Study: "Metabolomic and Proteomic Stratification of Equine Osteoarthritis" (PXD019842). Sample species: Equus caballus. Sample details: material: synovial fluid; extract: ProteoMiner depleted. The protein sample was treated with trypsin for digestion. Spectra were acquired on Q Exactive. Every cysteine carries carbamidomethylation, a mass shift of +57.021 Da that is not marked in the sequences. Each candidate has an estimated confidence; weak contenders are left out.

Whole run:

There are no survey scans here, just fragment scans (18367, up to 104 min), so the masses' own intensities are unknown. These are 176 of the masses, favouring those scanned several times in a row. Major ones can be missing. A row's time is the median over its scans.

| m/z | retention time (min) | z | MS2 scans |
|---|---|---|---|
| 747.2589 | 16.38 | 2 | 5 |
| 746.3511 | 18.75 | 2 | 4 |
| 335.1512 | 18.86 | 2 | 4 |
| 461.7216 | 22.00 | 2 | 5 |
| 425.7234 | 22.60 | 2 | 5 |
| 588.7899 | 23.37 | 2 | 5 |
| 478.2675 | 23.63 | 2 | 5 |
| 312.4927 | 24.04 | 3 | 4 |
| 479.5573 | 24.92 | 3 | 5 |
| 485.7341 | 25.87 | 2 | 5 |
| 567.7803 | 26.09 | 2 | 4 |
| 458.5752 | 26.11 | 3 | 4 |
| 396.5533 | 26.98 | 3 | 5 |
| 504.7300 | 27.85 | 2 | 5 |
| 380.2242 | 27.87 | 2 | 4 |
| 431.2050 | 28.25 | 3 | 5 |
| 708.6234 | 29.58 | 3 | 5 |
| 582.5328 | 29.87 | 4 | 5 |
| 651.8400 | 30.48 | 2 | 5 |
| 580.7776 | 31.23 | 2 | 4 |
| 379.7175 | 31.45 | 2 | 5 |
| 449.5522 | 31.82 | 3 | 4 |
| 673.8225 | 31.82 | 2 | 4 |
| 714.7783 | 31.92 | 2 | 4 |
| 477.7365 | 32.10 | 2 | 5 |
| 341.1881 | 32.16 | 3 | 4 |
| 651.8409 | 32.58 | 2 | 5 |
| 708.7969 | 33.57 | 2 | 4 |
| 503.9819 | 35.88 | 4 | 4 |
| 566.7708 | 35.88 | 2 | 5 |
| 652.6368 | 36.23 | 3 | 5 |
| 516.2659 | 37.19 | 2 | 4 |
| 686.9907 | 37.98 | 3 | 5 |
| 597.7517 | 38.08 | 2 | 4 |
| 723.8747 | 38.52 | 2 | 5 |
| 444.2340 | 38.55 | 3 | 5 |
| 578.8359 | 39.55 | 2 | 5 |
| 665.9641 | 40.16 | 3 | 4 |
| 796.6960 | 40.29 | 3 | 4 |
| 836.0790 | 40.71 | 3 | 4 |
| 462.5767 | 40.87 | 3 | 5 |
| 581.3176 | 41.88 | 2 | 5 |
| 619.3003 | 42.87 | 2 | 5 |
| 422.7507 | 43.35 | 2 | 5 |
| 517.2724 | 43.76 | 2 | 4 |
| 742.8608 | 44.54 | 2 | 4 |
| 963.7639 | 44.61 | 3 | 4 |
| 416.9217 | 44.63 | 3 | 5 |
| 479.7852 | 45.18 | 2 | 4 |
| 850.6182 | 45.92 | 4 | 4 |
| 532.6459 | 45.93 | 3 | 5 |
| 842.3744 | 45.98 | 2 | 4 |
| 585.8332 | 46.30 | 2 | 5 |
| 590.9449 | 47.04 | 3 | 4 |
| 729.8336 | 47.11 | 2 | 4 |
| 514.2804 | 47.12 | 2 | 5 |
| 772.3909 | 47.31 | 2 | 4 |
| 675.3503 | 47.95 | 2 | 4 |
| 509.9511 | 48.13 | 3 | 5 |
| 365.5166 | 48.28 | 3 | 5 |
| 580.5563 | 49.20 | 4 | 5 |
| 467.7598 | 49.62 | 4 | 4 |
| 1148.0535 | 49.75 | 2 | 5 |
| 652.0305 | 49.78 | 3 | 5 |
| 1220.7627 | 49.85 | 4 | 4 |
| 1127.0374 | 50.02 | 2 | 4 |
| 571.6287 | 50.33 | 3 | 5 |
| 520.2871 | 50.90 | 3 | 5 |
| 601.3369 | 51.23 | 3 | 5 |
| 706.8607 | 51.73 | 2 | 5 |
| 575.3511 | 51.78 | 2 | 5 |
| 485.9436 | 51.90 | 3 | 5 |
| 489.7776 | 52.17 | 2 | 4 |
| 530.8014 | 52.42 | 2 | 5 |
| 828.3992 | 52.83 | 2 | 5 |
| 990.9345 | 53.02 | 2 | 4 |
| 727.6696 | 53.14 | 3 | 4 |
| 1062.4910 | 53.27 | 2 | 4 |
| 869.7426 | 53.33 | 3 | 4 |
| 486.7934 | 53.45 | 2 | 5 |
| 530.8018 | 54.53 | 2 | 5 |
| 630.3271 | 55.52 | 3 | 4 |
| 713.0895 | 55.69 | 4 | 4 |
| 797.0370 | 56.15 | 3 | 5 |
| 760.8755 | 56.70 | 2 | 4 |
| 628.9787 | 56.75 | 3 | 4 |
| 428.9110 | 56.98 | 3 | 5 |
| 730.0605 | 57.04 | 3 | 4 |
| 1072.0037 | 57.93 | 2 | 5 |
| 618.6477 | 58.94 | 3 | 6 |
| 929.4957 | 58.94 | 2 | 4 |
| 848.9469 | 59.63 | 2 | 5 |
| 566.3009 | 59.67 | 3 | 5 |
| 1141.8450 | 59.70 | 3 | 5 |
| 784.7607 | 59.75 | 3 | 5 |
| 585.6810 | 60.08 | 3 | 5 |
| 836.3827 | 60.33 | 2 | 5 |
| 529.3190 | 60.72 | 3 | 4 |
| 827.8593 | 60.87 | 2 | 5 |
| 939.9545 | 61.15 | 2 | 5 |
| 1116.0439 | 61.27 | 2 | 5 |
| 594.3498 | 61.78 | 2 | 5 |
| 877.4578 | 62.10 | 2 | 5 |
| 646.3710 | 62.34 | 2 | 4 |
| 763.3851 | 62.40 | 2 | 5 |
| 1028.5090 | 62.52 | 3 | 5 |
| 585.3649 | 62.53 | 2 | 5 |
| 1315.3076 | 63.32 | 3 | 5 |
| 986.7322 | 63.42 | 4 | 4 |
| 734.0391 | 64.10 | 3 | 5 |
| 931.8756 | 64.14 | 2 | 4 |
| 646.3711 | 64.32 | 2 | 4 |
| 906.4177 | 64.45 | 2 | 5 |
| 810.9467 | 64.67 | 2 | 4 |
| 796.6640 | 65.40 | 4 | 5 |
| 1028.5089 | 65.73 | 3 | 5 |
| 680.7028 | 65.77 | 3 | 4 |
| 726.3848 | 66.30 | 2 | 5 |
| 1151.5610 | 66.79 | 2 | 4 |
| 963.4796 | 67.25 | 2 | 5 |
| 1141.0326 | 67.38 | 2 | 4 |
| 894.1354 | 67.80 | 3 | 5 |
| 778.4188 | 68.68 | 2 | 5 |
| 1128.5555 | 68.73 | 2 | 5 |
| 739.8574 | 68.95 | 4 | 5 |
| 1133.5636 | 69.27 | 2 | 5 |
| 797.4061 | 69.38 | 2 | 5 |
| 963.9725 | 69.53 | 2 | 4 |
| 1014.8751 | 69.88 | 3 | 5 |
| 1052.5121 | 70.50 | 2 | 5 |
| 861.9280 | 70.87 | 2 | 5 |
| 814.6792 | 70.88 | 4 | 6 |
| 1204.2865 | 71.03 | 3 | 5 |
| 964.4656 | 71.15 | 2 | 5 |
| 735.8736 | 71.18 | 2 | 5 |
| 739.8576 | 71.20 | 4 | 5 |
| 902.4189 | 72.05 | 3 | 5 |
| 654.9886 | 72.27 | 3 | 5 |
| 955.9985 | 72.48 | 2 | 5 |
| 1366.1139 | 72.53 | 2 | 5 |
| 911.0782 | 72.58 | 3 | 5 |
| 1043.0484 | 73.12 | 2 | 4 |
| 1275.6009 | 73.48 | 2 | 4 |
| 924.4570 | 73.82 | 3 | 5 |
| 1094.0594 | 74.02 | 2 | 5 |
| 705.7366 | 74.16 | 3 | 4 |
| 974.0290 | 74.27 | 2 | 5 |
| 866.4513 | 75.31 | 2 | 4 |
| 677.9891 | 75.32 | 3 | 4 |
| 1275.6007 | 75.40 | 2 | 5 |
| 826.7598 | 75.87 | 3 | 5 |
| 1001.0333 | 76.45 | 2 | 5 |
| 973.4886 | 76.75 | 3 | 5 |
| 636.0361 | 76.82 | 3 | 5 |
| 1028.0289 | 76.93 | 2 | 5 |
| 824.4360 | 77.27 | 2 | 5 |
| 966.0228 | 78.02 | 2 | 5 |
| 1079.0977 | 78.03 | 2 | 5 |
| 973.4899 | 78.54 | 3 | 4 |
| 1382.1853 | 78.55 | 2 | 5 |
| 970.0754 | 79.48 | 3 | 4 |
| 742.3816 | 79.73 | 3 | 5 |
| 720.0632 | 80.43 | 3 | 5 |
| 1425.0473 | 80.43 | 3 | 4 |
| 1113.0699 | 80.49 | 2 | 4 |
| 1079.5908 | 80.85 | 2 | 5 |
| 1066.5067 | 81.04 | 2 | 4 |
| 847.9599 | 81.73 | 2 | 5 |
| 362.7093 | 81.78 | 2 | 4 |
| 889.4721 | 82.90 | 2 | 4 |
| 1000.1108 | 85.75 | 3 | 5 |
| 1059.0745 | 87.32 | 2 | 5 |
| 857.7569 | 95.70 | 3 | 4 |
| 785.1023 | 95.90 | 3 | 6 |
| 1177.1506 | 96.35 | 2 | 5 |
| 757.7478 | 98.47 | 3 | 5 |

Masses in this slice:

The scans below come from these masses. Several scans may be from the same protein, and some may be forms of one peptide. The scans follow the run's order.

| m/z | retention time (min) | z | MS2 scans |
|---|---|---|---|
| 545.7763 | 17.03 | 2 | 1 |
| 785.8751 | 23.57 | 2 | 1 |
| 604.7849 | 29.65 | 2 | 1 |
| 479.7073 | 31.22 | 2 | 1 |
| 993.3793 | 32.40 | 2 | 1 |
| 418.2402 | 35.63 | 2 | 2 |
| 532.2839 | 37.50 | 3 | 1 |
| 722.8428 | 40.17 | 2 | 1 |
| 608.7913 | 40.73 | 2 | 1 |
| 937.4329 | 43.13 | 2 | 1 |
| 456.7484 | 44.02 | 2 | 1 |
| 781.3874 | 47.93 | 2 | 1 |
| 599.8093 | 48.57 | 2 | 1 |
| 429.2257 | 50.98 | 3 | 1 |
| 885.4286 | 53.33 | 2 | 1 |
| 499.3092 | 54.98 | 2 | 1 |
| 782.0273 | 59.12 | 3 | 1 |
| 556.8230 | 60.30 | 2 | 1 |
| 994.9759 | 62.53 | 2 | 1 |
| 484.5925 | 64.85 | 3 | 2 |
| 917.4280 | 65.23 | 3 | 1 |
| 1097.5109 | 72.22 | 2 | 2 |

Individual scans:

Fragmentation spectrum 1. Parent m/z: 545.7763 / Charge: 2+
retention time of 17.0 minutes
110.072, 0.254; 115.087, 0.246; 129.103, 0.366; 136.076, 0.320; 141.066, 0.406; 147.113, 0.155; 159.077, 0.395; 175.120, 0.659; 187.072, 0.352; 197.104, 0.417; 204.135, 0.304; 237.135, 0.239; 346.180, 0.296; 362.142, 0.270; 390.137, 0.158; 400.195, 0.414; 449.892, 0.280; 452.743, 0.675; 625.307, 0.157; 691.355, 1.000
Ranked matches:
1. GEGRPQYQR [strong, 95%]
Peak assignments: 136.076 -> imm(Y), 159.077 -> a2, 175.120 -> y1, 187.072 -> b2, 346.180 -> y5 2+, 400.195 -> b4, 452.743 -> y7 2+, 625.307 -> b6, 691.355 -> y5

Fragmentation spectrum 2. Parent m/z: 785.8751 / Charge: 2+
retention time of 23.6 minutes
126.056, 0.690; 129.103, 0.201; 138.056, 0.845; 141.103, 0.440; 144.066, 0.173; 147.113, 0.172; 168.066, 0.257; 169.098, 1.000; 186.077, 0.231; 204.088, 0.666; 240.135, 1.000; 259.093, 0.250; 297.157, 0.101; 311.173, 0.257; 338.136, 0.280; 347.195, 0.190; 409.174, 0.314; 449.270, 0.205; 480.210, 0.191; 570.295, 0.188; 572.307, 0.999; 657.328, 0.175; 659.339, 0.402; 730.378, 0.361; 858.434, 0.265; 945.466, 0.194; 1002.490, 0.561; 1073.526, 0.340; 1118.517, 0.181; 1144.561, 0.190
Ranked matches:
1. EEPAAAGSGAASPGAAEK [very strong, 99%]
Peak assignments: 129.103 -> y1-H2O, 141.103 -> internal PA-CO, 147.113 -> y1, 169.098 -> internal PA, 240.135 -> internal PAA, 259.093 -> b2, 297.157 -> internal PGAA, 311.173 -> internal PAAA, 338.136 -> b3-H2O, 347.195 -> y3, 409.174 -> b4-H2O, 480.210 -> b5-H2O, 572.307 -> y6, 659.339 -> y7, 730.378 -> y8, 858.434 -> y10, 945.466 -> y11, 1002.490 -> y12, 1073.526 -> y13, 1144.561 -> y14

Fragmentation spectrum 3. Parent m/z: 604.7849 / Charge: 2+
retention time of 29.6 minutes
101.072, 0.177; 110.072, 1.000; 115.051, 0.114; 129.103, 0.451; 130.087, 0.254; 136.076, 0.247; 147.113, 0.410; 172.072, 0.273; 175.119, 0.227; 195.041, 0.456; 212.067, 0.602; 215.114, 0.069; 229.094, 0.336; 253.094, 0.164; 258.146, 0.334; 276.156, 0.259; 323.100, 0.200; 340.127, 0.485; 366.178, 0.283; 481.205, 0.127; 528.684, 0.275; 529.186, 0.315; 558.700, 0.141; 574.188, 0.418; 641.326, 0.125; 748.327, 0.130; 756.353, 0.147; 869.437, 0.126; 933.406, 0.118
Ranked matches:
1. NN(-nh3)QIDHIDEK [weak, 40%]
2. N(-nh3)NQIDHIDEK [very weak, 25%]
3. NNQ(-nh3)IDHIDEK [very weak, 10%]
The site of the modification is ambiguous.
Peak assignments for the leading candidate: 101.072 -> imm(Q), 110.072 -> imm(H), 129.103 -> y1-H2O, 130.087 -> y1-NH3, 147.113 -> y1, 195.041 -> b2-NH3, 212.067 -> b2, 253.094 -> internal DH, 258.146 -> y2-H2O, 276.156 -> y2, 323.100 -> b3-NH3, 340.127 -> b3, 366.178 -> internal IDH, 481.205 -> internal DHID, 641.326 -> y5, 756.353 -> y6, 869.437 -> y7, 933.406 -> b8

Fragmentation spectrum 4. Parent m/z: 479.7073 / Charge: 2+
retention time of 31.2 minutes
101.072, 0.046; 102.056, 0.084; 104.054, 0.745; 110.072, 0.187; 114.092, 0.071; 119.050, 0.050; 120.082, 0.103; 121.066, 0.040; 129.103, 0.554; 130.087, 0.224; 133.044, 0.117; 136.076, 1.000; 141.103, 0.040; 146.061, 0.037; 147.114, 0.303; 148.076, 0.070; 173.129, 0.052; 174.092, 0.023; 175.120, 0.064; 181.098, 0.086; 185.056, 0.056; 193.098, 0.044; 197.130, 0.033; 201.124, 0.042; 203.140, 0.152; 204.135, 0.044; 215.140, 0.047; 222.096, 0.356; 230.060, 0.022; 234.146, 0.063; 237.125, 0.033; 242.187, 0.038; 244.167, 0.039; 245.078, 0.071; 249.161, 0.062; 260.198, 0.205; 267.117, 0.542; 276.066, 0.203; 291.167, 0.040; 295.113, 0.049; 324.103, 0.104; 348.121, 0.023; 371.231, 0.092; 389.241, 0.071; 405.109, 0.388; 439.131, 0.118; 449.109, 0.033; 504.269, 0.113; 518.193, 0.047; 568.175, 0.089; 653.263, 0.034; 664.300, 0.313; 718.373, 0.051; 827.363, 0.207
Ranked matches:
1. MYCDELK [very strong, 99%]
Peak assignments: 102.056 -> imm(E), 104.054 -> imm(M), 129.103 -> y1-H2O, 130.087 -> y1-NH3, 133.044 -> imm(C(cam)), 136.076 -> imm(Y), 147.114 -> y1, 242.187 -> y2-H2O, 245.078 -> internal DE, 260.198 -> y2, 267.117 -> a2, 276.066 -> internal CD, 295.113 -> b2, 324.103 -> internal YC, 371.231 -> y3-H2O, 389.241 -> y3, 405.109 -> internal CDE, 439.131 -> internal YCD, 504.269 -> y4, 518.193 -> internal CDEL, 568.175 -> internal YCDE, 664.300 -> y5, 827.363 -> y6

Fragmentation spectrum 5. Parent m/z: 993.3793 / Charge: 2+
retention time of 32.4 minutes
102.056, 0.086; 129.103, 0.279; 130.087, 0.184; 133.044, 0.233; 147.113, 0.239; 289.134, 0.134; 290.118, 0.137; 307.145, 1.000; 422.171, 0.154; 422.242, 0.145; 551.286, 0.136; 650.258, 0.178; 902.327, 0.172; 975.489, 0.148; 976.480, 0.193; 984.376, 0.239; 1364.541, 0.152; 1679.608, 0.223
Ranked matches:
1. ESSCGTGYELTENNDCK with a sodium ion in place of a proton (+21.982 Da); the site is not settled [weak, 40%]
Peak assignments: 102.056 -> a1, 129.103 -> y1-H2O, 130.087 -> y1-NH3, 133.044 -> imm(C(cam)), 147.113 -> y1, 289.134 -> y2-H2O, 290.118 -> y2-NH3, 307.145 -> y2, 422.171 -> y3, 650.258 -> y5, 902.327 -> y7, 984.376 -> parent-H2O 2+, 1364.541 -> y11, 1679.608 -> b15

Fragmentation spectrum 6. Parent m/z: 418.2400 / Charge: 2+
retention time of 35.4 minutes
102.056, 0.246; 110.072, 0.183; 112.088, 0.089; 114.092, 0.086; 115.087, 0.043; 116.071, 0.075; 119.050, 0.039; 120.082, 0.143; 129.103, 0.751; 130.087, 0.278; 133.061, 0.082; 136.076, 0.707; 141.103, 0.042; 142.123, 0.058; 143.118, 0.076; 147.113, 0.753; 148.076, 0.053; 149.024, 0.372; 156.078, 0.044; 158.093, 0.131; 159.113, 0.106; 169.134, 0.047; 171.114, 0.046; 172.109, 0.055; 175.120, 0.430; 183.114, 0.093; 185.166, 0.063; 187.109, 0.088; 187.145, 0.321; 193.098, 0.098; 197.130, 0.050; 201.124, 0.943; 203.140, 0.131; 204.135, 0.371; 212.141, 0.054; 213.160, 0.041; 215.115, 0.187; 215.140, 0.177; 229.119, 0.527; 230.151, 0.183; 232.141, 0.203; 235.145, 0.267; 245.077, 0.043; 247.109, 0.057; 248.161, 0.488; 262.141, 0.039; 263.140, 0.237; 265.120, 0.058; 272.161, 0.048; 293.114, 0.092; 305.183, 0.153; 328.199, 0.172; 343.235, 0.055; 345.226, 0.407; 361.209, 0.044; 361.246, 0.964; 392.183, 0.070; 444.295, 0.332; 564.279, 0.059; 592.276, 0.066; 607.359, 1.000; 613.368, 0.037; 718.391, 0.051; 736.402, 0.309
Ranked matches:
1. VEYVIGR [very strong, 99%]
Peak assignments: 102.056 -> imm(E), 112.088 -> imm(R-NH3), 136.076 -> imm(Y), 143.118 -> internal IG-CO, 158.093 -> y1-NH3, 171.114 -> internal IG, 175.120 -> y1, 185.166 -> internal VI-CO, 201.124 -> a2, 213.160 -> internal VI, 215.115 -> y2-NH3, 229.119 -> b2, 232.141 -> y2, 235.145 -> internal YV-CO, 263.140 -> internal YV, 265.120 -> internal EY-CO, 293.114 -> internal EY, 328.199 -> y3-NH3, 345.226 -> y3, 392.183 -> b3, 444.295 -> y4, 607.359 -> y5, 718.391 -> y6-H2O, 736.402 -> y6

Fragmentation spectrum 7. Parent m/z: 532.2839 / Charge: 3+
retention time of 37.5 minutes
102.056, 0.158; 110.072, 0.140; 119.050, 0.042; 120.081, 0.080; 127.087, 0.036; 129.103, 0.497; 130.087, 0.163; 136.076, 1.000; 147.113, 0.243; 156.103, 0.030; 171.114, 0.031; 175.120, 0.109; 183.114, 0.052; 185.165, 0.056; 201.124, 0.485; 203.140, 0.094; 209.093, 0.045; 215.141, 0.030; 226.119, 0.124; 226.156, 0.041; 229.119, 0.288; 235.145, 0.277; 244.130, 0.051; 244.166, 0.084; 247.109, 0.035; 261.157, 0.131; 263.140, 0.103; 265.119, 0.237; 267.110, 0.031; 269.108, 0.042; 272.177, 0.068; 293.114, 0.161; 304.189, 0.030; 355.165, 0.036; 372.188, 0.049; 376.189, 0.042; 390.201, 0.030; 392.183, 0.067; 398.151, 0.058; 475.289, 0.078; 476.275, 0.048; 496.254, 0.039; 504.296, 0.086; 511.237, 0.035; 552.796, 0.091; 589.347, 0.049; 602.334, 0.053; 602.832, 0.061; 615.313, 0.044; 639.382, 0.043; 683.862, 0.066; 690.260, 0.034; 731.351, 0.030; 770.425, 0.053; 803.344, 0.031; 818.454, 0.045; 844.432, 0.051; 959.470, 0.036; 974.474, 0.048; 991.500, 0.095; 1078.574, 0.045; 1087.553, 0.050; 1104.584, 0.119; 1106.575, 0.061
Against scan 6, this peptide measures about 759.36 Da heavier. Shared peaks include scan 6's b2 and b3. Moved by the same mass: that scan's y2 to 991.500 (y8 here), y3 to 1104.584 (y9 here).
Ranked matches:
1. VEYVIGRYPQENK [very strong, 99%]
Peak assignments: 102.056 -> imm(E), 129.103 -> y1-H2O, 130.087 -> y1-NH3, 136.076 -> imm(Y), 147.113 -> y1, 171.114 -> internal IG, 201.124 -> a2, 226.119 -> internal PQ, 229.119 -> b2, 235.145 -> internal YV-CO, 244.130 -> y2-NH3, 261.157 -> y2, 263.140 -> internal YV, 265.119 -> internal EY-CO, 293.114 -> internal EY, 355.165 -> internal PQE, 372.188 -> y3-H2O, 390.201 -> y3, 392.183 -> b3, 496.254 -> y8 2+, 552.796 -> y9 2+, 602.334 -> y10 2+, 602.832 -> y10 2+ iso1, 615.313 -> y5, 683.862 -> y11 2+, 974.474 -> y8-NH3, 991.500 -> y8, 1087.553 -> y9-NH3, 1104.584 -> y9

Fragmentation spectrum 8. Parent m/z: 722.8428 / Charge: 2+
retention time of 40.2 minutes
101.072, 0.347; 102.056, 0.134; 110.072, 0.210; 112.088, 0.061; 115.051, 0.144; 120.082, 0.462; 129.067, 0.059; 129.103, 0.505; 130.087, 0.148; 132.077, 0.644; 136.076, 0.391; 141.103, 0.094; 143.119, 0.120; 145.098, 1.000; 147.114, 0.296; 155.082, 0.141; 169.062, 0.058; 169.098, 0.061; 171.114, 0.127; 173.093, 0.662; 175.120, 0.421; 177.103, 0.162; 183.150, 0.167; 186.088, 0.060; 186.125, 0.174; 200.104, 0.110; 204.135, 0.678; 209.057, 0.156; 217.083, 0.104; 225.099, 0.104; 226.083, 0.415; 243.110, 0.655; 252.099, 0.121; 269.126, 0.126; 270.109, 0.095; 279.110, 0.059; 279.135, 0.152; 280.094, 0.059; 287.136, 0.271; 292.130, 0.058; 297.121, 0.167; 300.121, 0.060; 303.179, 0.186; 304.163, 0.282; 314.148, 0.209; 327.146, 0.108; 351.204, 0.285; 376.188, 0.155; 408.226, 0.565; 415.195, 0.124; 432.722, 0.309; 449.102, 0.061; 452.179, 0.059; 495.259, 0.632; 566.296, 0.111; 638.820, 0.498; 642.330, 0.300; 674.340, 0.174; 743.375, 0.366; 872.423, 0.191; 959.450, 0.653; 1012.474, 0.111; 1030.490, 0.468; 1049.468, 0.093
Ranked matches:
1. TANQASETFSGFGK [very strong, 99%]
Peak assignments: 101.072 -> imm(Q), 102.056 -> imm(E), 120.082 -> imm(F), 129.103 -> y1-H2O, 130.087 -> y1-NH3, 145.098 -> a2, 147.114 -> y1, 155.082 -> b2-H2O, 173.093 -> b2, 186.088 -> internal AN, 186.125 -> y2-H2O, 200.104 -> internal QA, 204.135 -> y2, 217.083 -> internal SE, 243.110 -> internal NQ, 269.126 -> b3-H2O, 270.109 -> b3-NH3, 287.136 -> b3, 292.130 -> internal FSG, 314.148 -> internal ANQ, 351.204 -> y3, 408.226 -> y4, 415.195 -> b4, 495.259 -> y5, 642.330 -> y6, 743.375 -> y7, 872.423 -> y8, 959.450 -> y9, 1012.474 -> y10-H2O, 1030.490 -> y10

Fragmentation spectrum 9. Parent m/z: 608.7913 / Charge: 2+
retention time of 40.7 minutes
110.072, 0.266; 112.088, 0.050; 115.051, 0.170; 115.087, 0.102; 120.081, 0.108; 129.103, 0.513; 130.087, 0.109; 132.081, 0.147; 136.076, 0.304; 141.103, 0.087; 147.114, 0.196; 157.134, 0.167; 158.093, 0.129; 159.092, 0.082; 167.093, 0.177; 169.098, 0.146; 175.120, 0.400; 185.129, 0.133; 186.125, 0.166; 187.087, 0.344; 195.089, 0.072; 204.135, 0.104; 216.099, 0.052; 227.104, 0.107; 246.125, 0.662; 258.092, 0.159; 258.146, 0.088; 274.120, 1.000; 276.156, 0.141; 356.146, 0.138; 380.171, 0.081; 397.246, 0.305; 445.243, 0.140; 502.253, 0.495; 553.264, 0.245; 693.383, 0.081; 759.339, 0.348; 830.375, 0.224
Ranked matches:
1. SWIAPCPEEK [very strong, 99%]
Peak assignments: 129.103 -> y1-H2O, 130.087 -> y1-NH3, 141.103 -> internal AP-CO, 147.114 -> y1, 157.134 -> internal IA-CO, 159.092 -> imm(W), 169.098 -> internal AP, 185.129 -> internal IA, 227.104 -> internal PE, 246.125 -> a2, 258.092 -> internal PC, 258.146 -> y2-H2O, 274.120 -> b2, 276.156 -> y2, 356.146 -> internal PEE, 380.171 -> y6 2+, 502.253 -> y4, 759.339 -> y6, 830.375 -> y7

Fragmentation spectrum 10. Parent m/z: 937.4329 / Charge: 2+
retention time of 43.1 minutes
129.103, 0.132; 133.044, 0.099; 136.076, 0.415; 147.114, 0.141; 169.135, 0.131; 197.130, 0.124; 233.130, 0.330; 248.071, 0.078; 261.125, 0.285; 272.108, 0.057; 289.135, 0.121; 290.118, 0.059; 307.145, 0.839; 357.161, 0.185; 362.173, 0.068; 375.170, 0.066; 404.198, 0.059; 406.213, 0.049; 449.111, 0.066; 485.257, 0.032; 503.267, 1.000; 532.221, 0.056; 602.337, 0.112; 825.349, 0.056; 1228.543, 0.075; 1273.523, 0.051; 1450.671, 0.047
Ranked matches:
1. YPYTGQDCSTVVPVCK [very strong, 99%]
Peak assignments: 129.103 -> y1-H2O, 133.044 -> imm(C(cam)), 136.076 -> imm(Y), 147.114 -> y1, 169.135 -> internal VP-CO, 197.130 -> internal VP, 233.130 -> a2, 248.071 -> internal CS, 261.125 -> b2, 289.135 -> y2-H2O, 290.118 -> y2-NH3, 307.145 -> y2, 357.161 -> internal PVC, 362.173 -> internal PYT, 406.213 -> y3, 485.257 -> y4-H2O, 503.267 -> y4, 602.337 -> y5, 825.349 -> b7, 1450.671 -> y13

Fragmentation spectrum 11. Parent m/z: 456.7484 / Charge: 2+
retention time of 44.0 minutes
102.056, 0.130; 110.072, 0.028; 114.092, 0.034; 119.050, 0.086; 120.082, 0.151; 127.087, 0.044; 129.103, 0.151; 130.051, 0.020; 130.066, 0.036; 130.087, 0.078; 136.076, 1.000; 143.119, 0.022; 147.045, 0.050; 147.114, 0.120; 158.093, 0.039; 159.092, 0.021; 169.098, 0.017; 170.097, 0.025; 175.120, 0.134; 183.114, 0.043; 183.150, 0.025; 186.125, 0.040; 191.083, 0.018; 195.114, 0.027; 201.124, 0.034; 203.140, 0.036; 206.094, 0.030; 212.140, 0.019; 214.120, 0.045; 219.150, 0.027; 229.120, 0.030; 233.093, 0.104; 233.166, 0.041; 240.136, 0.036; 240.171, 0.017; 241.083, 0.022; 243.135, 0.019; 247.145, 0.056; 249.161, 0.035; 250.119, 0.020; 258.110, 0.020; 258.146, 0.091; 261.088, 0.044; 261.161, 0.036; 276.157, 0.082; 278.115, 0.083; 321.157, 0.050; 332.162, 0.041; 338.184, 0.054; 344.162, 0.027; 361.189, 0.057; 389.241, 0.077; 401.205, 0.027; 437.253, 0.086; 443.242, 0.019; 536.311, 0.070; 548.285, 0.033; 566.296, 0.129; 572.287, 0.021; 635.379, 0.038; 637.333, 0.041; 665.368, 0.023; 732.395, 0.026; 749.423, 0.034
Ranked matches:
1. YNVFLEK [very strong, 99%]
Peak assignments: 102.056 -> imm(E), 120.082 -> imm(F), 129.103 -> y1-H2O, 130.087 -> y1-NH3, 136.076 -> imm(Y), 147.114 -> y1, 186.125 -> internal NV-CO, 214.120 -> internal NV, 219.150 -> internal VF-CO, 233.166 -> internal FL-CO, 243.135 -> internal LE, 247.145 -> internal VF, 250.119 -> a2, 258.146 -> y2-H2O, 261.088 -> b2-NH3, 261.161 -> internal FL, 276.157 -> y2, 278.115 -> b2, 361.189 -> internal NVF, 389.241 -> y3, 536.311 -> y4, 635.379 -> y5, 637.333 -> b5, 732.395 -> y6-NH3, 749.423 -> y6
Probable second peptide in the scan: KWQEEVEVYR (3+, m/z 455.90): 175.120 -> y1, 338.184 -> y2, 437.253 -> y3, 443.242 -> b3, 566.296 -> y4, 572.287 -> b4, 665.368 -> y5

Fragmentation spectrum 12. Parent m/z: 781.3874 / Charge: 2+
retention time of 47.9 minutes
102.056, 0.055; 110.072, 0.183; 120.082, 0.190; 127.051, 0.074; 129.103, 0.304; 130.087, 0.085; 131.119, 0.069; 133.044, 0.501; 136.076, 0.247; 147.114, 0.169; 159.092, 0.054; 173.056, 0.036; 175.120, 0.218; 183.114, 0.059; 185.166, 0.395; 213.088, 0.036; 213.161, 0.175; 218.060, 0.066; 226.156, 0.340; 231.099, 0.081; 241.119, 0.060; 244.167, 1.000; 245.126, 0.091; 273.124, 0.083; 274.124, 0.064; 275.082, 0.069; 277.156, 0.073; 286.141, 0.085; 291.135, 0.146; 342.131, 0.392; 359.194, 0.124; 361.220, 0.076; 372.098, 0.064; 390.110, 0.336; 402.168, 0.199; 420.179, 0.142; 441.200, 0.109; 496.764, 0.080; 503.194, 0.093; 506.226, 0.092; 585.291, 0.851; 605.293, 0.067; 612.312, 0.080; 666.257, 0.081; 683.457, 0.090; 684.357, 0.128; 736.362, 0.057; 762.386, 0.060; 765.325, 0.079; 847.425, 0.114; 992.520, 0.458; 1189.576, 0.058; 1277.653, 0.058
Ranked matches:
1. VLCGGDLYVPEDPK [very strong, 99%]
Peak assignments: 102.056 -> imm(E), 129.103 -> y1-H2O, 130.087 -> y1-NH3, 133.044 -> imm(C(cam)), 136.076 -> imm(Y), 147.114 -> y1, 185.166 -> a2, 213.161 -> b2, 226.156 -> y2-H2O, 244.167 -> y2, 275.082 -> internal CGG, 286.141 -> internal GDL, 342.131 -> internal PED, 359.194 -> y3, 390.110 -> internal CGGD, 441.200 -> internal VPED, 585.291 -> y5, 684.357 -> y6, 847.425 -> y7, 1189.576 -> y11

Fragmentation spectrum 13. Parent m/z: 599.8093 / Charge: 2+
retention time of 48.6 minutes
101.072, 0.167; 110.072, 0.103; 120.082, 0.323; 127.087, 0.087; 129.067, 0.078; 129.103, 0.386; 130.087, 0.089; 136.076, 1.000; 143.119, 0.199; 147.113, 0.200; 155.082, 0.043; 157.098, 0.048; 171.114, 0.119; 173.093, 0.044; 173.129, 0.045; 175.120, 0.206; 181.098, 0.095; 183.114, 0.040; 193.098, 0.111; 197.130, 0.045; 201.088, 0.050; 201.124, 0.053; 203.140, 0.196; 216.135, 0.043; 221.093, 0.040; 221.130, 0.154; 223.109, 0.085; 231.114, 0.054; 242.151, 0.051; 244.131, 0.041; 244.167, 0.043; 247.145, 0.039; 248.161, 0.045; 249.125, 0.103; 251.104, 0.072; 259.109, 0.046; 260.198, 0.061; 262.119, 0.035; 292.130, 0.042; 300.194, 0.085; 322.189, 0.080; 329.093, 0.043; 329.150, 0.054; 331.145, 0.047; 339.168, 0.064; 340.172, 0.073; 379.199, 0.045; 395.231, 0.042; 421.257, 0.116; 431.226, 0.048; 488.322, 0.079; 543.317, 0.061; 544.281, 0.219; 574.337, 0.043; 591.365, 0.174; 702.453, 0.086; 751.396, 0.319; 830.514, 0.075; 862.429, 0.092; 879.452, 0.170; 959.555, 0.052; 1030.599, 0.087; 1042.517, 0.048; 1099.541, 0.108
Ranked matches:
1. VGYQCGLVFR [very strong, 99%]
Peak assignments: 101.072 -> imm(Q), 120.082 -> imm(F), 129.103 -> a2, 136.076 -> imm(Y), 143.119 -> internal GL-CO, 157.098 -> b2, 171.114 -> internal GL, 175.120 -> y1, 193.098 -> internal GY-CO, 221.093 -> internal GY, 247.145 -> internal VF, 292.130 -> internal YQ, 322.189 -> y2, 331.145 -> internal CGL, 421.257 -> y3, 574.337 -> y5-NH3, 591.365 -> y5, 751.396 -> y6, 862.429 -> y7-NH3, 879.452 -> y7, 1042.517 -> y8, 1099.541 -> y9

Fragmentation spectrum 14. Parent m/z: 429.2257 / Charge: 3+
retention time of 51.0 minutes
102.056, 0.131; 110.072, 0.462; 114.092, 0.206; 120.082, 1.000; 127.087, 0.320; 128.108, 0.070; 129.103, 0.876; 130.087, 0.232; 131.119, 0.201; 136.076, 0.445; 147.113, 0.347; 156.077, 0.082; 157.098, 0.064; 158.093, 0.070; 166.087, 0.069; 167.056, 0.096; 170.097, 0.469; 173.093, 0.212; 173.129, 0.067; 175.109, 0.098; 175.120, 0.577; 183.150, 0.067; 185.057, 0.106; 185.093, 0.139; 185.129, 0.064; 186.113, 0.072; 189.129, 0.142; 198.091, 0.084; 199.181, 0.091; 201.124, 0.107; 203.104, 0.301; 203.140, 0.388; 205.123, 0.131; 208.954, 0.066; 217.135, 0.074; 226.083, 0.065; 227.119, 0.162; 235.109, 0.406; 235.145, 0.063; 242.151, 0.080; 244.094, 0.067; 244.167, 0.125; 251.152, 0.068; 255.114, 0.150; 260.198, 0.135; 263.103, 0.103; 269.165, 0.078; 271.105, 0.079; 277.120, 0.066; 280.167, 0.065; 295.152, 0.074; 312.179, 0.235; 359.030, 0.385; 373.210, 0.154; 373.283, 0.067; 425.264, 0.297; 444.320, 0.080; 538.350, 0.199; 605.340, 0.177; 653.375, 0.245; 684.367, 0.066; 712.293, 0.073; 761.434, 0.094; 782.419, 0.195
Ranked matches:
1. LQDFEDILHR [very strong, 99%]
Peak assignments: 102.056 -> imm(E), 110.072 -> imm(H), 120.082 -> imm(F), 158.093 -> y1-NH3, 175.120 -> y1, 242.151 -> b2, 295.152 -> y2-NH3, 312.179 -> y2, 425.264 -> y3, 538.350 -> y4, 653.375 -> y5, 782.419 -> y6

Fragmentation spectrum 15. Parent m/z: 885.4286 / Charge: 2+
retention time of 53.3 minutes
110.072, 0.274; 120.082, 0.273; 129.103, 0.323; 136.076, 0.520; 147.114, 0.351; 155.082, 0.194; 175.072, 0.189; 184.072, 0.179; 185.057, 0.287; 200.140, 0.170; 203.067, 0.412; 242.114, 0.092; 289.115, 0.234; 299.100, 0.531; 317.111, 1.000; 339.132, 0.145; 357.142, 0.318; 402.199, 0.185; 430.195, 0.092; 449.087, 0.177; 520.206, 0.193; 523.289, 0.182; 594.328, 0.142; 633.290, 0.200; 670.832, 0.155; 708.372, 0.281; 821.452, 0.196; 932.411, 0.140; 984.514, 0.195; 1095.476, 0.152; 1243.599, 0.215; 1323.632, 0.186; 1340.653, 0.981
Ranked matches:
1. DSNIPGSDYINANYVK [very strong, 99%]
Peak assignments: 129.103 -> y1-H2O, 136.076 -> imm(Y), 147.114 -> y1, 155.082 -> internal PG, 175.072 -> a2, 185.057 -> b2-H2O, 203.067 -> b2, 242.114 -> internal PGS, 289.115 -> a3, 299.100 -> b3-H2O, 317.111 -> b3, 357.142 -> internal PGSD, 402.199 -> a4, 430.195 -> b4, 520.206 -> internal PGSDY, 523.289 -> y4, 594.328 -> y5, 633.290 -> internal PGSDYI, 670.832 -> y12 2+, 708.372 -> y6, 821.452 -> y7, 984.514 -> y8, 1243.599 -> y11, 1323.632 -> y12-NH3, 1340.653 -> y12

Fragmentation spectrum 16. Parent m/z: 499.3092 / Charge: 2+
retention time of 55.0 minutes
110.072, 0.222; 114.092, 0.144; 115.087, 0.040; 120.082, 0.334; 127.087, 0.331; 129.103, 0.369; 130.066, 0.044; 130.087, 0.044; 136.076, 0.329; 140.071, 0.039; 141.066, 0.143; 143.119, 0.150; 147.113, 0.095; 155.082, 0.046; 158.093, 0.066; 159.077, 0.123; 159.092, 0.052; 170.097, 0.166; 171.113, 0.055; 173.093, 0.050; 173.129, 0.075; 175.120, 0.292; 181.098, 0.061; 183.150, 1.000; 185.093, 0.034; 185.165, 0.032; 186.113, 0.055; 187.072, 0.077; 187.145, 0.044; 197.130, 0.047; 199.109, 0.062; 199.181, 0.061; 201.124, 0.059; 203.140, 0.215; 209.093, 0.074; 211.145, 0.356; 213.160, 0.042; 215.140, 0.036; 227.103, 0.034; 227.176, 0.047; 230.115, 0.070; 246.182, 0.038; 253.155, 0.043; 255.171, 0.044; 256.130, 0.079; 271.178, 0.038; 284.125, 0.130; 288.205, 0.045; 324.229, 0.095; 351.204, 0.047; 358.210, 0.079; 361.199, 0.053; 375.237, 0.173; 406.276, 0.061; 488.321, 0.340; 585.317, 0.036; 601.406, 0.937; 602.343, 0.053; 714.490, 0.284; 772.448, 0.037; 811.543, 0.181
Ranked matches:
1. ADPILISLR [very strong, 99%]
Peak assignments: 158.093 -> y1-NH3, 159.077 -> a2, 175.120 -> y1, 187.072 -> b2, 256.130 -> a3, 271.178 -> y2-NH3, 284.125 -> b3, 288.205 -> y2, 324.229 -> internal PIL, 358.210 -> y3-NH3, 375.237 -> y3, 406.276 -> y7 2+, 488.321 -> y4, 601.406 -> y5, 714.490 -> y6, 811.543 -> y7

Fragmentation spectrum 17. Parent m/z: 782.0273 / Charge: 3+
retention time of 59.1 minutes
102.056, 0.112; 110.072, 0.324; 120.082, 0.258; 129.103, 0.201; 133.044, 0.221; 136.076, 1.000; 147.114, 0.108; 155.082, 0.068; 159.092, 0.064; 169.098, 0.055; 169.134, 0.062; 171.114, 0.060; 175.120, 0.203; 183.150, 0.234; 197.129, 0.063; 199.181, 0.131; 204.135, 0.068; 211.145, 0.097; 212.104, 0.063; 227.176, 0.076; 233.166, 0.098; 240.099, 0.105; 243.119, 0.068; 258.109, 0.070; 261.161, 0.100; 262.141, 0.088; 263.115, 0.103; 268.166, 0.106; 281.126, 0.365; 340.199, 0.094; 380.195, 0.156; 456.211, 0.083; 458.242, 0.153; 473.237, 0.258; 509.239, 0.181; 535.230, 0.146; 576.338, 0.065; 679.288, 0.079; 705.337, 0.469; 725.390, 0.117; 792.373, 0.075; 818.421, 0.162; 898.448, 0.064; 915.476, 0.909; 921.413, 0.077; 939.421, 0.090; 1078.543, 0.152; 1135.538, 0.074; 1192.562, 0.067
Ranked matches:
1. IFSGCNIENACYPLGICAER [very strong, 99%]
Peak assignments: 102.056 -> imm(E), 120.082 -> imm(F), 133.044 -> imm(C(cam)), 136.076 -> imm(Y), 171.114 -> internal LG, 175.120 -> y1, 183.150 -> internal PL-CO, 211.145 -> internal PL, 233.166 -> a2, 261.161 -> b2, 268.166 -> internal PLG, 458.242 -> y8 2+, 535.230 -> y4, 679.288 -> b6, 705.337 -> y6, 792.373 -> b7, 818.421 -> y7, 898.448 -> y8-NH3, 915.476 -> y8, 921.413 -> b8, 1078.543 -> y9

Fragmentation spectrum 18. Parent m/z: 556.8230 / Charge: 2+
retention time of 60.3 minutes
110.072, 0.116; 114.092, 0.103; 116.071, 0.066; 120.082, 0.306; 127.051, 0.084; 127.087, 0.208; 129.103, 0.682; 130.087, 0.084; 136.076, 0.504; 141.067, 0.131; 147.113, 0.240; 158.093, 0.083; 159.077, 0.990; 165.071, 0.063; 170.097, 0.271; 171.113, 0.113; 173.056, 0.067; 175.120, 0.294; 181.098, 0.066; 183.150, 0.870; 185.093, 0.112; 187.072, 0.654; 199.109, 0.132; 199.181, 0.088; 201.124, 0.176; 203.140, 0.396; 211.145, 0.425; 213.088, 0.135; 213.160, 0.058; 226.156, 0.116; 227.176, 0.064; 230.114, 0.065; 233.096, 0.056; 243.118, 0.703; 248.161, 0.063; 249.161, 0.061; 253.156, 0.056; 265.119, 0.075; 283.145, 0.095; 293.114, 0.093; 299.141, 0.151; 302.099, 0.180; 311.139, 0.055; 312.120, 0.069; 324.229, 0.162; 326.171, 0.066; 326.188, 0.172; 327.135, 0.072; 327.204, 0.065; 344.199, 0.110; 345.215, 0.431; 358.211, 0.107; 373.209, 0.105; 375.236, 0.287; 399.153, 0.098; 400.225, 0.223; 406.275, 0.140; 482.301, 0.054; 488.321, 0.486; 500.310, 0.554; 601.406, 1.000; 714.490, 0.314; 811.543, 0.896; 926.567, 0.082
Compared with scan 16, this peptide measures about 115.03 Da heavier. Shared peaks include that scan's y1, y3, y4, y5, y6, y7 and y7 2+. Shifted by that mass: scan 16's b2 to 302.099 (b3 here), b3 to 399.153 (b4 here).
Ranked matches:
1. DADPILISLR [very strong, 99%]
Peak assignments: 158.093 -> y1-NH3, 159.077 -> a2, 175.120 -> y1, 187.072 -> b2, 302.099 -> b3, 324.229 -> internal PIL, 326.171 -> internal DPI, 358.211 -> y3-NH3, 375.236 -> y3, 399.153 -> b4, 406.275 -> y7 2+, 488.321 -> y4, 601.406 -> y5, 714.490 -> y6, 811.543 -> y7, 926.567 -> y8

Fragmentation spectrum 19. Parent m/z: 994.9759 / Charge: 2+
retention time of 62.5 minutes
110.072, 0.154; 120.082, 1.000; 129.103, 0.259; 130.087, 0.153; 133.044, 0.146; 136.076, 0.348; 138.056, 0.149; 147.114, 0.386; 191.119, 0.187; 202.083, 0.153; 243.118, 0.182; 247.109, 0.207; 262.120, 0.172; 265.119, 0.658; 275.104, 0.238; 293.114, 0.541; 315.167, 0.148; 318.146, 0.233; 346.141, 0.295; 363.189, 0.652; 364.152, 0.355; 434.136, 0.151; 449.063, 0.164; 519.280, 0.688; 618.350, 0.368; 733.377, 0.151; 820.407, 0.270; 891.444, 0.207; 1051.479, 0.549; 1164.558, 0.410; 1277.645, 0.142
Ranked matches:
1. EYAFNSLLCASDVGVSEK [very strong, 99%]
Peak assignments: 120.082 -> imm(F), 129.103 -> y1-H2O, 130.087 -> y1-NH3, 133.044 -> imm(C(cam)), 136.076 -> imm(Y), 147.114 -> y1, 202.083 -> internal NS, 262.120 -> internal FN, 265.119 -> a2, 275.104 -> b2-H2O, 293.114 -> b2, 315.167 -> internal NSL, 346.141 -> b3-H2O, 363.189 -> y3, 364.152 -> b3, 434.136 -> internal CASD, 519.280 -> y5, 618.350 -> y6, 733.377 -> y7, 820.407 -> y8, 891.444 -> y9, 1051.479 -> y10, 1164.558 -> y11, 1277.645 -> y12

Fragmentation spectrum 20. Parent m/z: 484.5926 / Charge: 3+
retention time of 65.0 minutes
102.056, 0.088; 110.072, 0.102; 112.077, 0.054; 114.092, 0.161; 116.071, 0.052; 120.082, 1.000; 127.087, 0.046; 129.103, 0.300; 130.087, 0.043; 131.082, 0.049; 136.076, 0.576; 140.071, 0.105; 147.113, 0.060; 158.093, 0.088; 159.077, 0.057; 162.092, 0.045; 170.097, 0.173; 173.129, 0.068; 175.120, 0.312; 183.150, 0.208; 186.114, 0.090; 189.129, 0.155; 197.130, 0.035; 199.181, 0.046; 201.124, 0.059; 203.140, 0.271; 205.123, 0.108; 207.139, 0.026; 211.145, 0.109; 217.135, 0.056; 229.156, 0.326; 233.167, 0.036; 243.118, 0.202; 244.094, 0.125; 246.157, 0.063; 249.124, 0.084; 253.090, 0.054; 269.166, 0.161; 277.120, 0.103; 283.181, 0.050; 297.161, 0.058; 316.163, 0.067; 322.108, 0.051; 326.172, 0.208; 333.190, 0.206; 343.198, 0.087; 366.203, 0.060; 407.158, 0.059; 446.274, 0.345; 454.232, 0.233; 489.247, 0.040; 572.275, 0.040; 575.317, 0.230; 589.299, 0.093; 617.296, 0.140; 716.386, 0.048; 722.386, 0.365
Ranked matches: unidentified

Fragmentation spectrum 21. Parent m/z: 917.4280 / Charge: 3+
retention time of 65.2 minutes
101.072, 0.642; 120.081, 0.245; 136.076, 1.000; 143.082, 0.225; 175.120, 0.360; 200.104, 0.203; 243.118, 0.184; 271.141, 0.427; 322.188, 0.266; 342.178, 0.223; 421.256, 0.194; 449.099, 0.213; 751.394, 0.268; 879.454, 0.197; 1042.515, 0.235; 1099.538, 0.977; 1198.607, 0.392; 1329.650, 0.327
Relative to scan 13, this peptide measures about 1551.66 Da heavier. Recurring here: scan 13's y1, y2, y3, y6, y7, y8 and y9.
Ranked matches:
1. AAQAQGQSCEYNLMVGYQCGLVFR [very strong, 99%]
Peak assignments: 101.072 -> imm(Q), 120.081 -> imm(F), 136.076 -> imm(Y), 143.082 -> b2, 175.120 -> y1, 200.104 -> internal AQ, 271.141 -> b3, 322.188 -> y2, 342.178 -> b4, 421.256 -> y3, 751.394 -> y6, 879.454 -> y7, 1042.515 -> y8, 1099.538 -> y9, 1198.607 -> y10, 1329.650 -> y11

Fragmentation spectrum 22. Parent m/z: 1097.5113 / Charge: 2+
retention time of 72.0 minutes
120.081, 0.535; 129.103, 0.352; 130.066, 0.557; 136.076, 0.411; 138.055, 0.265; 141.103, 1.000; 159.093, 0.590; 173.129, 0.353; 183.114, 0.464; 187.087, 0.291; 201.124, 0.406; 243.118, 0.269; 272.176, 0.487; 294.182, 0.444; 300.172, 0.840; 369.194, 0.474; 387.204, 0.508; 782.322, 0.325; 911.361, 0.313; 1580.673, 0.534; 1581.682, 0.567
Ranked matches:
1. LWSLNPDTGLWEEEDDFK [strong, 90%]
Peak assignments: 120.081 -> imm(F), 129.103 -> y1-H2O, 159.093 -> imm(W), 173.129 -> internal SL-CO, 183.114 -> internal SL-H2O, 201.124 -> internal SL, 272.176 -> a2, 294.182 -> y2, 300.172 -> b2, 369.194 -> b3-H2O, 387.204 -> b3, 782.322 -> y6, 911.361 -> y7, 1580.673 -> y13, 1581.682 -> y13 iso1

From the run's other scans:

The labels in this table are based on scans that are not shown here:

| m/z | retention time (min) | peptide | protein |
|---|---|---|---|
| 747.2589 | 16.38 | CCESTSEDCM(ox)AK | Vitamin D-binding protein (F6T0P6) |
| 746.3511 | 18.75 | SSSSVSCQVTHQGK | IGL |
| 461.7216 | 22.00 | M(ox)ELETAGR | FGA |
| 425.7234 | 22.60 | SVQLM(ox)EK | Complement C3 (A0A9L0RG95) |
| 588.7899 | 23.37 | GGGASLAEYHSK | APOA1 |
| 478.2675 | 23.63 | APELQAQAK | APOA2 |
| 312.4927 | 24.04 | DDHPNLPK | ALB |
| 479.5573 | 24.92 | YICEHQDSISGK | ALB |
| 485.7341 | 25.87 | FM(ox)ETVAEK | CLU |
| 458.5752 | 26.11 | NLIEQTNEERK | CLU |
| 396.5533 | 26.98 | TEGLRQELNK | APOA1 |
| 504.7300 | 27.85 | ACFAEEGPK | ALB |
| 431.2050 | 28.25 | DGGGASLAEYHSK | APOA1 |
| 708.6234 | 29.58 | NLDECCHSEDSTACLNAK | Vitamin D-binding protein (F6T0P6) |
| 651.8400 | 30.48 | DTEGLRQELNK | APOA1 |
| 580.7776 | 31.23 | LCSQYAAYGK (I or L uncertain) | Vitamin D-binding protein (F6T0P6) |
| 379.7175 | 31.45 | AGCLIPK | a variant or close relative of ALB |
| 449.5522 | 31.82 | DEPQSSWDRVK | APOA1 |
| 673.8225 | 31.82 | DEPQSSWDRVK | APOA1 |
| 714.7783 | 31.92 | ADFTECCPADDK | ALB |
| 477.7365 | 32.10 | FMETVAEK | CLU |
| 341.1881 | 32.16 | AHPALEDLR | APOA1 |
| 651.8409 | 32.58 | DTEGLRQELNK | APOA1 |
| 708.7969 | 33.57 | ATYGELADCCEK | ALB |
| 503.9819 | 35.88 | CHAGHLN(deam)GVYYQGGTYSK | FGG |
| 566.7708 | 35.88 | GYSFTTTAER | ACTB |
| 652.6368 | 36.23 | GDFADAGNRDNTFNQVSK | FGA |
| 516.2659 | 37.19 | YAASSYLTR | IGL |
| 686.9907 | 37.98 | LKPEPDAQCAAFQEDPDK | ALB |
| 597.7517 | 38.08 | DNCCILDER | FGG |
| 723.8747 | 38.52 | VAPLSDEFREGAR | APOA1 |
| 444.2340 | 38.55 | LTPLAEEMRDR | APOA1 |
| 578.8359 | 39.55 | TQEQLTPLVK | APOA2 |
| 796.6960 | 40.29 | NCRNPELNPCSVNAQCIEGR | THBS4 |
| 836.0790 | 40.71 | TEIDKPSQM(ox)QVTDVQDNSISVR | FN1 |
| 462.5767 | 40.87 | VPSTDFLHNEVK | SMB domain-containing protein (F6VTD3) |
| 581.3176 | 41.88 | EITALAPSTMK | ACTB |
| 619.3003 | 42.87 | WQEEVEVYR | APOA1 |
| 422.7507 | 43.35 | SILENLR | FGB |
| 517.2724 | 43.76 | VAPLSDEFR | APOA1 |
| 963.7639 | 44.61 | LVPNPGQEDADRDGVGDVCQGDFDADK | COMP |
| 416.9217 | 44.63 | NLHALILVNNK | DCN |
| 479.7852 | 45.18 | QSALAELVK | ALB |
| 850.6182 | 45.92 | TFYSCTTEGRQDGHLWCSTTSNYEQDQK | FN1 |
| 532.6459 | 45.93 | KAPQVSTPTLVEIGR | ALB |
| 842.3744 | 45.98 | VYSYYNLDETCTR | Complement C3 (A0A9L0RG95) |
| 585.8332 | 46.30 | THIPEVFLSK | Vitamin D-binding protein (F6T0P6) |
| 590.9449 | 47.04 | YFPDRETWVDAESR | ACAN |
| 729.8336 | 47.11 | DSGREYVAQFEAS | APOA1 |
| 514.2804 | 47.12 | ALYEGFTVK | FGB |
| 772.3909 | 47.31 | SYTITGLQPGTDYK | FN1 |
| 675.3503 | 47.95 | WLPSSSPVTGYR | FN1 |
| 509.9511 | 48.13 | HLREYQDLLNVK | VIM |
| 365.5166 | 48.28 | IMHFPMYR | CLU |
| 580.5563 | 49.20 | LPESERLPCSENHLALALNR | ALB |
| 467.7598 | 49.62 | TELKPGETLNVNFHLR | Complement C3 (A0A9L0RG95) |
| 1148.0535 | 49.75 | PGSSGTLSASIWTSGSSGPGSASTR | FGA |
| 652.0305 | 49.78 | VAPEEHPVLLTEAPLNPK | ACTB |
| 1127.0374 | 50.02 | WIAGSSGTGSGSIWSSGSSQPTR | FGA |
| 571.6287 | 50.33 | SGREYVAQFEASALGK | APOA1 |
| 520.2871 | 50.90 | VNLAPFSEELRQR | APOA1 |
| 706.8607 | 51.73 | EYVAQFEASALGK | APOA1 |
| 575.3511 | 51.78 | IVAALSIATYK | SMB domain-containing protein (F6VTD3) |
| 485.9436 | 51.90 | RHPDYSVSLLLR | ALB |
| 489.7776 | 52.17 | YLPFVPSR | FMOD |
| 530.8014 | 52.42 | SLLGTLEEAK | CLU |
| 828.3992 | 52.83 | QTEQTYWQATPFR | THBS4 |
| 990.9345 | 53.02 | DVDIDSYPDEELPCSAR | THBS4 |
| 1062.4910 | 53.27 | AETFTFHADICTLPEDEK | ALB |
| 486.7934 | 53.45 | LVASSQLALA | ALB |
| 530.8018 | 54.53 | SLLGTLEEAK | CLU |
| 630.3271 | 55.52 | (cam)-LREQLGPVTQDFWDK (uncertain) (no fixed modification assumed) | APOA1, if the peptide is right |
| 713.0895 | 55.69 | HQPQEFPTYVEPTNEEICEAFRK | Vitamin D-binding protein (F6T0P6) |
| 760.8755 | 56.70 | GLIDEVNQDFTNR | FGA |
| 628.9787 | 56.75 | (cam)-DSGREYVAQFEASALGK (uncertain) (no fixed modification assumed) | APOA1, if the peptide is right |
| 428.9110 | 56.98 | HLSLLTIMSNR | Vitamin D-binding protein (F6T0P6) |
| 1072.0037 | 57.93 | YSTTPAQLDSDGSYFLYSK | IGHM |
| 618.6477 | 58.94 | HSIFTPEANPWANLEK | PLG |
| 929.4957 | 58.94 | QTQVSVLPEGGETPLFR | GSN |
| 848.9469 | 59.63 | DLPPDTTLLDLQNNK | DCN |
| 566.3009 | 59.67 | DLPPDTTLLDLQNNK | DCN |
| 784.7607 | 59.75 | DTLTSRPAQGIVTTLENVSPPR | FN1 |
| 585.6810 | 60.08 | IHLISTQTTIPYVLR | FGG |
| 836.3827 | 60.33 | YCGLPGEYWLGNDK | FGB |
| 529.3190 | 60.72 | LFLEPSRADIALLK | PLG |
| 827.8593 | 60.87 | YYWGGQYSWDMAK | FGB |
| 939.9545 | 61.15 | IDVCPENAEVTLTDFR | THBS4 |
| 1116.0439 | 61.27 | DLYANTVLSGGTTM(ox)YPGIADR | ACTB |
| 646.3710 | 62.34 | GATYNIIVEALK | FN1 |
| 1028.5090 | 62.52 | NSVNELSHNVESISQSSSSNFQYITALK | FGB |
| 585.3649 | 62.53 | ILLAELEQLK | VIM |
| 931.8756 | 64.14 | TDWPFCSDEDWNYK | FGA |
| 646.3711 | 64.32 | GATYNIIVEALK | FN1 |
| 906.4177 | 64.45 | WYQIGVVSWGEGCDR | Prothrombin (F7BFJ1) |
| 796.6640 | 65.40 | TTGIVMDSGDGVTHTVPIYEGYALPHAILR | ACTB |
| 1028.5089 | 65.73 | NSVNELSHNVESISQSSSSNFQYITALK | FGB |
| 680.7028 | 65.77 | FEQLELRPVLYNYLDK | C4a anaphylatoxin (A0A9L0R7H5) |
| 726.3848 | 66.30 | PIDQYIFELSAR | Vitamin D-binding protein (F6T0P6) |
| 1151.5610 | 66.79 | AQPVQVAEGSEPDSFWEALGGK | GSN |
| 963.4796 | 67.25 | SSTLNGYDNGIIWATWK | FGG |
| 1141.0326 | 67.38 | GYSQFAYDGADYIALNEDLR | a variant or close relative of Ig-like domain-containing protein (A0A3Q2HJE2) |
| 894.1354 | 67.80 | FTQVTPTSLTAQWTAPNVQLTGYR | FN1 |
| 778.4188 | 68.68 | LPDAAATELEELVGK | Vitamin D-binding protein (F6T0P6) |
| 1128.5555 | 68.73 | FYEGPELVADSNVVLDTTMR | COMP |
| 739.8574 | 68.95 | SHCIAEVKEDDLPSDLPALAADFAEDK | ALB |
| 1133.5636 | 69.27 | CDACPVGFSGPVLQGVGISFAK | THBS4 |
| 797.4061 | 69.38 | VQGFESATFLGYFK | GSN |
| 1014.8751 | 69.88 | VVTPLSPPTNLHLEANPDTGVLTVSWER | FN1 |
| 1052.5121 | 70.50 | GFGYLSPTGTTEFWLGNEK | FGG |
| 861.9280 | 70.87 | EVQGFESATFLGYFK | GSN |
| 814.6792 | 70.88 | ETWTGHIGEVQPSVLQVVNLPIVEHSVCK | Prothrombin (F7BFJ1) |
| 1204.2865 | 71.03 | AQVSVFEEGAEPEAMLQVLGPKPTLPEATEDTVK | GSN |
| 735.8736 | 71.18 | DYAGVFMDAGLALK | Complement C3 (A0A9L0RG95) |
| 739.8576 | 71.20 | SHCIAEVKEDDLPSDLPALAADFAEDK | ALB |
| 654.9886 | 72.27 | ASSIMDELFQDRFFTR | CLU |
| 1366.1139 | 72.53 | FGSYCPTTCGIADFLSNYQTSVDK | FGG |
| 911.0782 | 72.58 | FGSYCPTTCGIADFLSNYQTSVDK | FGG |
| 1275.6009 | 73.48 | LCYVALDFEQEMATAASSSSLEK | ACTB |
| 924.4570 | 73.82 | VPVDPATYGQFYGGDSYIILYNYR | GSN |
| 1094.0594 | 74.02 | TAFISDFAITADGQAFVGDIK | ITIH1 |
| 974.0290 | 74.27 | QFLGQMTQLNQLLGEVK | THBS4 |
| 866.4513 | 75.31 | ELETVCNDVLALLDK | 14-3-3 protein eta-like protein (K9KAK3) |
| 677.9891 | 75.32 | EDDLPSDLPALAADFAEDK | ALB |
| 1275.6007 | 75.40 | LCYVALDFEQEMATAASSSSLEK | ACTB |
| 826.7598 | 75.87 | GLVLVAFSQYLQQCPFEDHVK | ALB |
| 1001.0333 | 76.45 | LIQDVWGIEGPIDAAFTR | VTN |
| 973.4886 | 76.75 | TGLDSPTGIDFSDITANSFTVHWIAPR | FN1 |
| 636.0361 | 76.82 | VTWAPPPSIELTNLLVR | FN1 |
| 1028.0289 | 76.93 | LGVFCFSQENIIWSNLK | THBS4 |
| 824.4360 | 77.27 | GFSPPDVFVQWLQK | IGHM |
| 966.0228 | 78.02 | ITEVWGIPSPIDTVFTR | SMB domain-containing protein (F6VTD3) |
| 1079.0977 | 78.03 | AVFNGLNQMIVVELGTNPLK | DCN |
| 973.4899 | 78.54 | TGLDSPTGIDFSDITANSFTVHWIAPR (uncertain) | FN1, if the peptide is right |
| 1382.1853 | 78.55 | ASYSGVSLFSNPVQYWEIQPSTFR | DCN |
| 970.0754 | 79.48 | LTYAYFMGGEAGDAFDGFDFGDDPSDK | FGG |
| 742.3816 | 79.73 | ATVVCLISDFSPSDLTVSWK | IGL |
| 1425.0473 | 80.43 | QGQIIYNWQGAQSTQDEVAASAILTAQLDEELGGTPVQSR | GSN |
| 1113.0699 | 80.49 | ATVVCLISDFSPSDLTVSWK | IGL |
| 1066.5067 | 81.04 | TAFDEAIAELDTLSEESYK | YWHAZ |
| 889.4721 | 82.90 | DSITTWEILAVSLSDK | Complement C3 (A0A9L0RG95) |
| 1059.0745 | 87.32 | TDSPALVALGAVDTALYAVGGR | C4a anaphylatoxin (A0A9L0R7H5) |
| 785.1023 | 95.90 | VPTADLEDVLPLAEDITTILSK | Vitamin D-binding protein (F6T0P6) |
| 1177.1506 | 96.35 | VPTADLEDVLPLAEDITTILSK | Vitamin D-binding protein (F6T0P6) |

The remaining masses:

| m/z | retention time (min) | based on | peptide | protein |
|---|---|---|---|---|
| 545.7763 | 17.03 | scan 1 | GEGRPQYQR | FUCA1 |
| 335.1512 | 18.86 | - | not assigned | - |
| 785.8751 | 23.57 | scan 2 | EEPAAAGSGAASPGAAEK | MARCKS |
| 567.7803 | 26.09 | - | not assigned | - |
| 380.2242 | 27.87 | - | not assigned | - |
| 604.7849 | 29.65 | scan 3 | NN(-nh3)QIDHIDEK (only a guess) | LUM, if the peptide is right |
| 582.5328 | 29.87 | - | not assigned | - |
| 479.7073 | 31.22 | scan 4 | MYCDELK | LUM |
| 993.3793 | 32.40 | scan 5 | ESSCGTGYELTENNDCK, carrying a sodium ion in place of a proton (+21.982 Da) at an undetermined site (only a guess) | FBLN1, if the peptide is right |
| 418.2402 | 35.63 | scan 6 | VEYVIGR | F13A1 |
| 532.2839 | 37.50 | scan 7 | VEYVIGRYPQENK | F13A1 |
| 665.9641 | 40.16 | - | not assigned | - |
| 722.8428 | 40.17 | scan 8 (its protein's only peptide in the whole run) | TANQASETFSGFGK | SNCG (rests on one peptide) |
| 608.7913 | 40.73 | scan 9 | SWIAPCPEEK | GPLD1 |
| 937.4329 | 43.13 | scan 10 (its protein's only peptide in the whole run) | YPYTGQDCSTVVPVCK | HABP2 (rests on one peptide) |
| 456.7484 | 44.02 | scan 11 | YNVFLEK | A2M |
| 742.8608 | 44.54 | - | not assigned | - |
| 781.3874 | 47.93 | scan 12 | VLCGGDLYVPEDPK | 4-trimethylaminobutyraldehyde dehydrogenase (A0A9L0S1T3) |
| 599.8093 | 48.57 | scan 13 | VGYQCGLVFR | FBLN1 |
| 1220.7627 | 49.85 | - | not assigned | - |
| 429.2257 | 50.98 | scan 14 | LQDFEDILHR | FGG |
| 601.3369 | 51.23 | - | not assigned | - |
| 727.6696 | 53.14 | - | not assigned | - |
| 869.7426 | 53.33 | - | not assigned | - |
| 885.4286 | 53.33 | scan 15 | DSNIPGSDYINANYVK | PTPN6 |
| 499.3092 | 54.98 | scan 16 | ADPILISLR | CORO1B |
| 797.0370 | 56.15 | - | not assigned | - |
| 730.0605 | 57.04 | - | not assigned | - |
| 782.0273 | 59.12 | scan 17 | IFSGCNIENACYPLGICAER | Cytidine deaminase (A0A9L0TJZ7) |
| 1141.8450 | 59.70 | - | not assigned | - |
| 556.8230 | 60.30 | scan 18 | DADPILISLR | CORO1B |
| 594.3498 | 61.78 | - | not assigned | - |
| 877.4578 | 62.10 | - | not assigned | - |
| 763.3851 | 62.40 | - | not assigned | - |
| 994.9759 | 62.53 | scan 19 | EYAFNSLLCASDVGVSEK | A2M |
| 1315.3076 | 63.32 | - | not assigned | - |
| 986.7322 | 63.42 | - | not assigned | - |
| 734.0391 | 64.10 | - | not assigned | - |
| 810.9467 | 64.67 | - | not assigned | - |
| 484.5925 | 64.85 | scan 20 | not assigned | - |
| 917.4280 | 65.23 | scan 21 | AAQAQGQSCEYNLMVGYQCGLVFR | FBLN1 |
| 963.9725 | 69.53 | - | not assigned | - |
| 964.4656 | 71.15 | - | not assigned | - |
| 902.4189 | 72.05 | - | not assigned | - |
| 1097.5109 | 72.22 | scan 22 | LWSLNPDTGLWEEEDDFK | CILP |
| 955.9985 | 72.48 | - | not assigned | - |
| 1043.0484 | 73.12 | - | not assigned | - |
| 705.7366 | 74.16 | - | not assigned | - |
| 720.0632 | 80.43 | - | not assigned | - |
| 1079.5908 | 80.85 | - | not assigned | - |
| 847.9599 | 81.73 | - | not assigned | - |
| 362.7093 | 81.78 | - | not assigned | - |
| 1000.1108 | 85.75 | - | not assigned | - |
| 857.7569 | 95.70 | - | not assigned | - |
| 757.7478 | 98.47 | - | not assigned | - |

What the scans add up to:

- Scans 6 and 7: 2 peptides of Coagulation factor XIII A chain (F13A1, F6UZI2). These scans cover residues 102-114 of its 732 residues.
- Scans 11 and 19: 2 peptides of Alpha-2-macroglobulin (A2M, F6QAD8). These scans cover residues 908-925 and 1325-1331 of its 1467 residues.
- Scans 13 and 21: 2 peptides of Fibulin-1 (FBLN1, A0A3Q2GXX5). These scans cover residues 117-140 of its 705 residues. Scan 5 may belong here too.
- Scans 16 and 18: 2 peptides of Coronin (CORO1B, F7CVF5). These scans cover residues 363-372 of its 468 residues.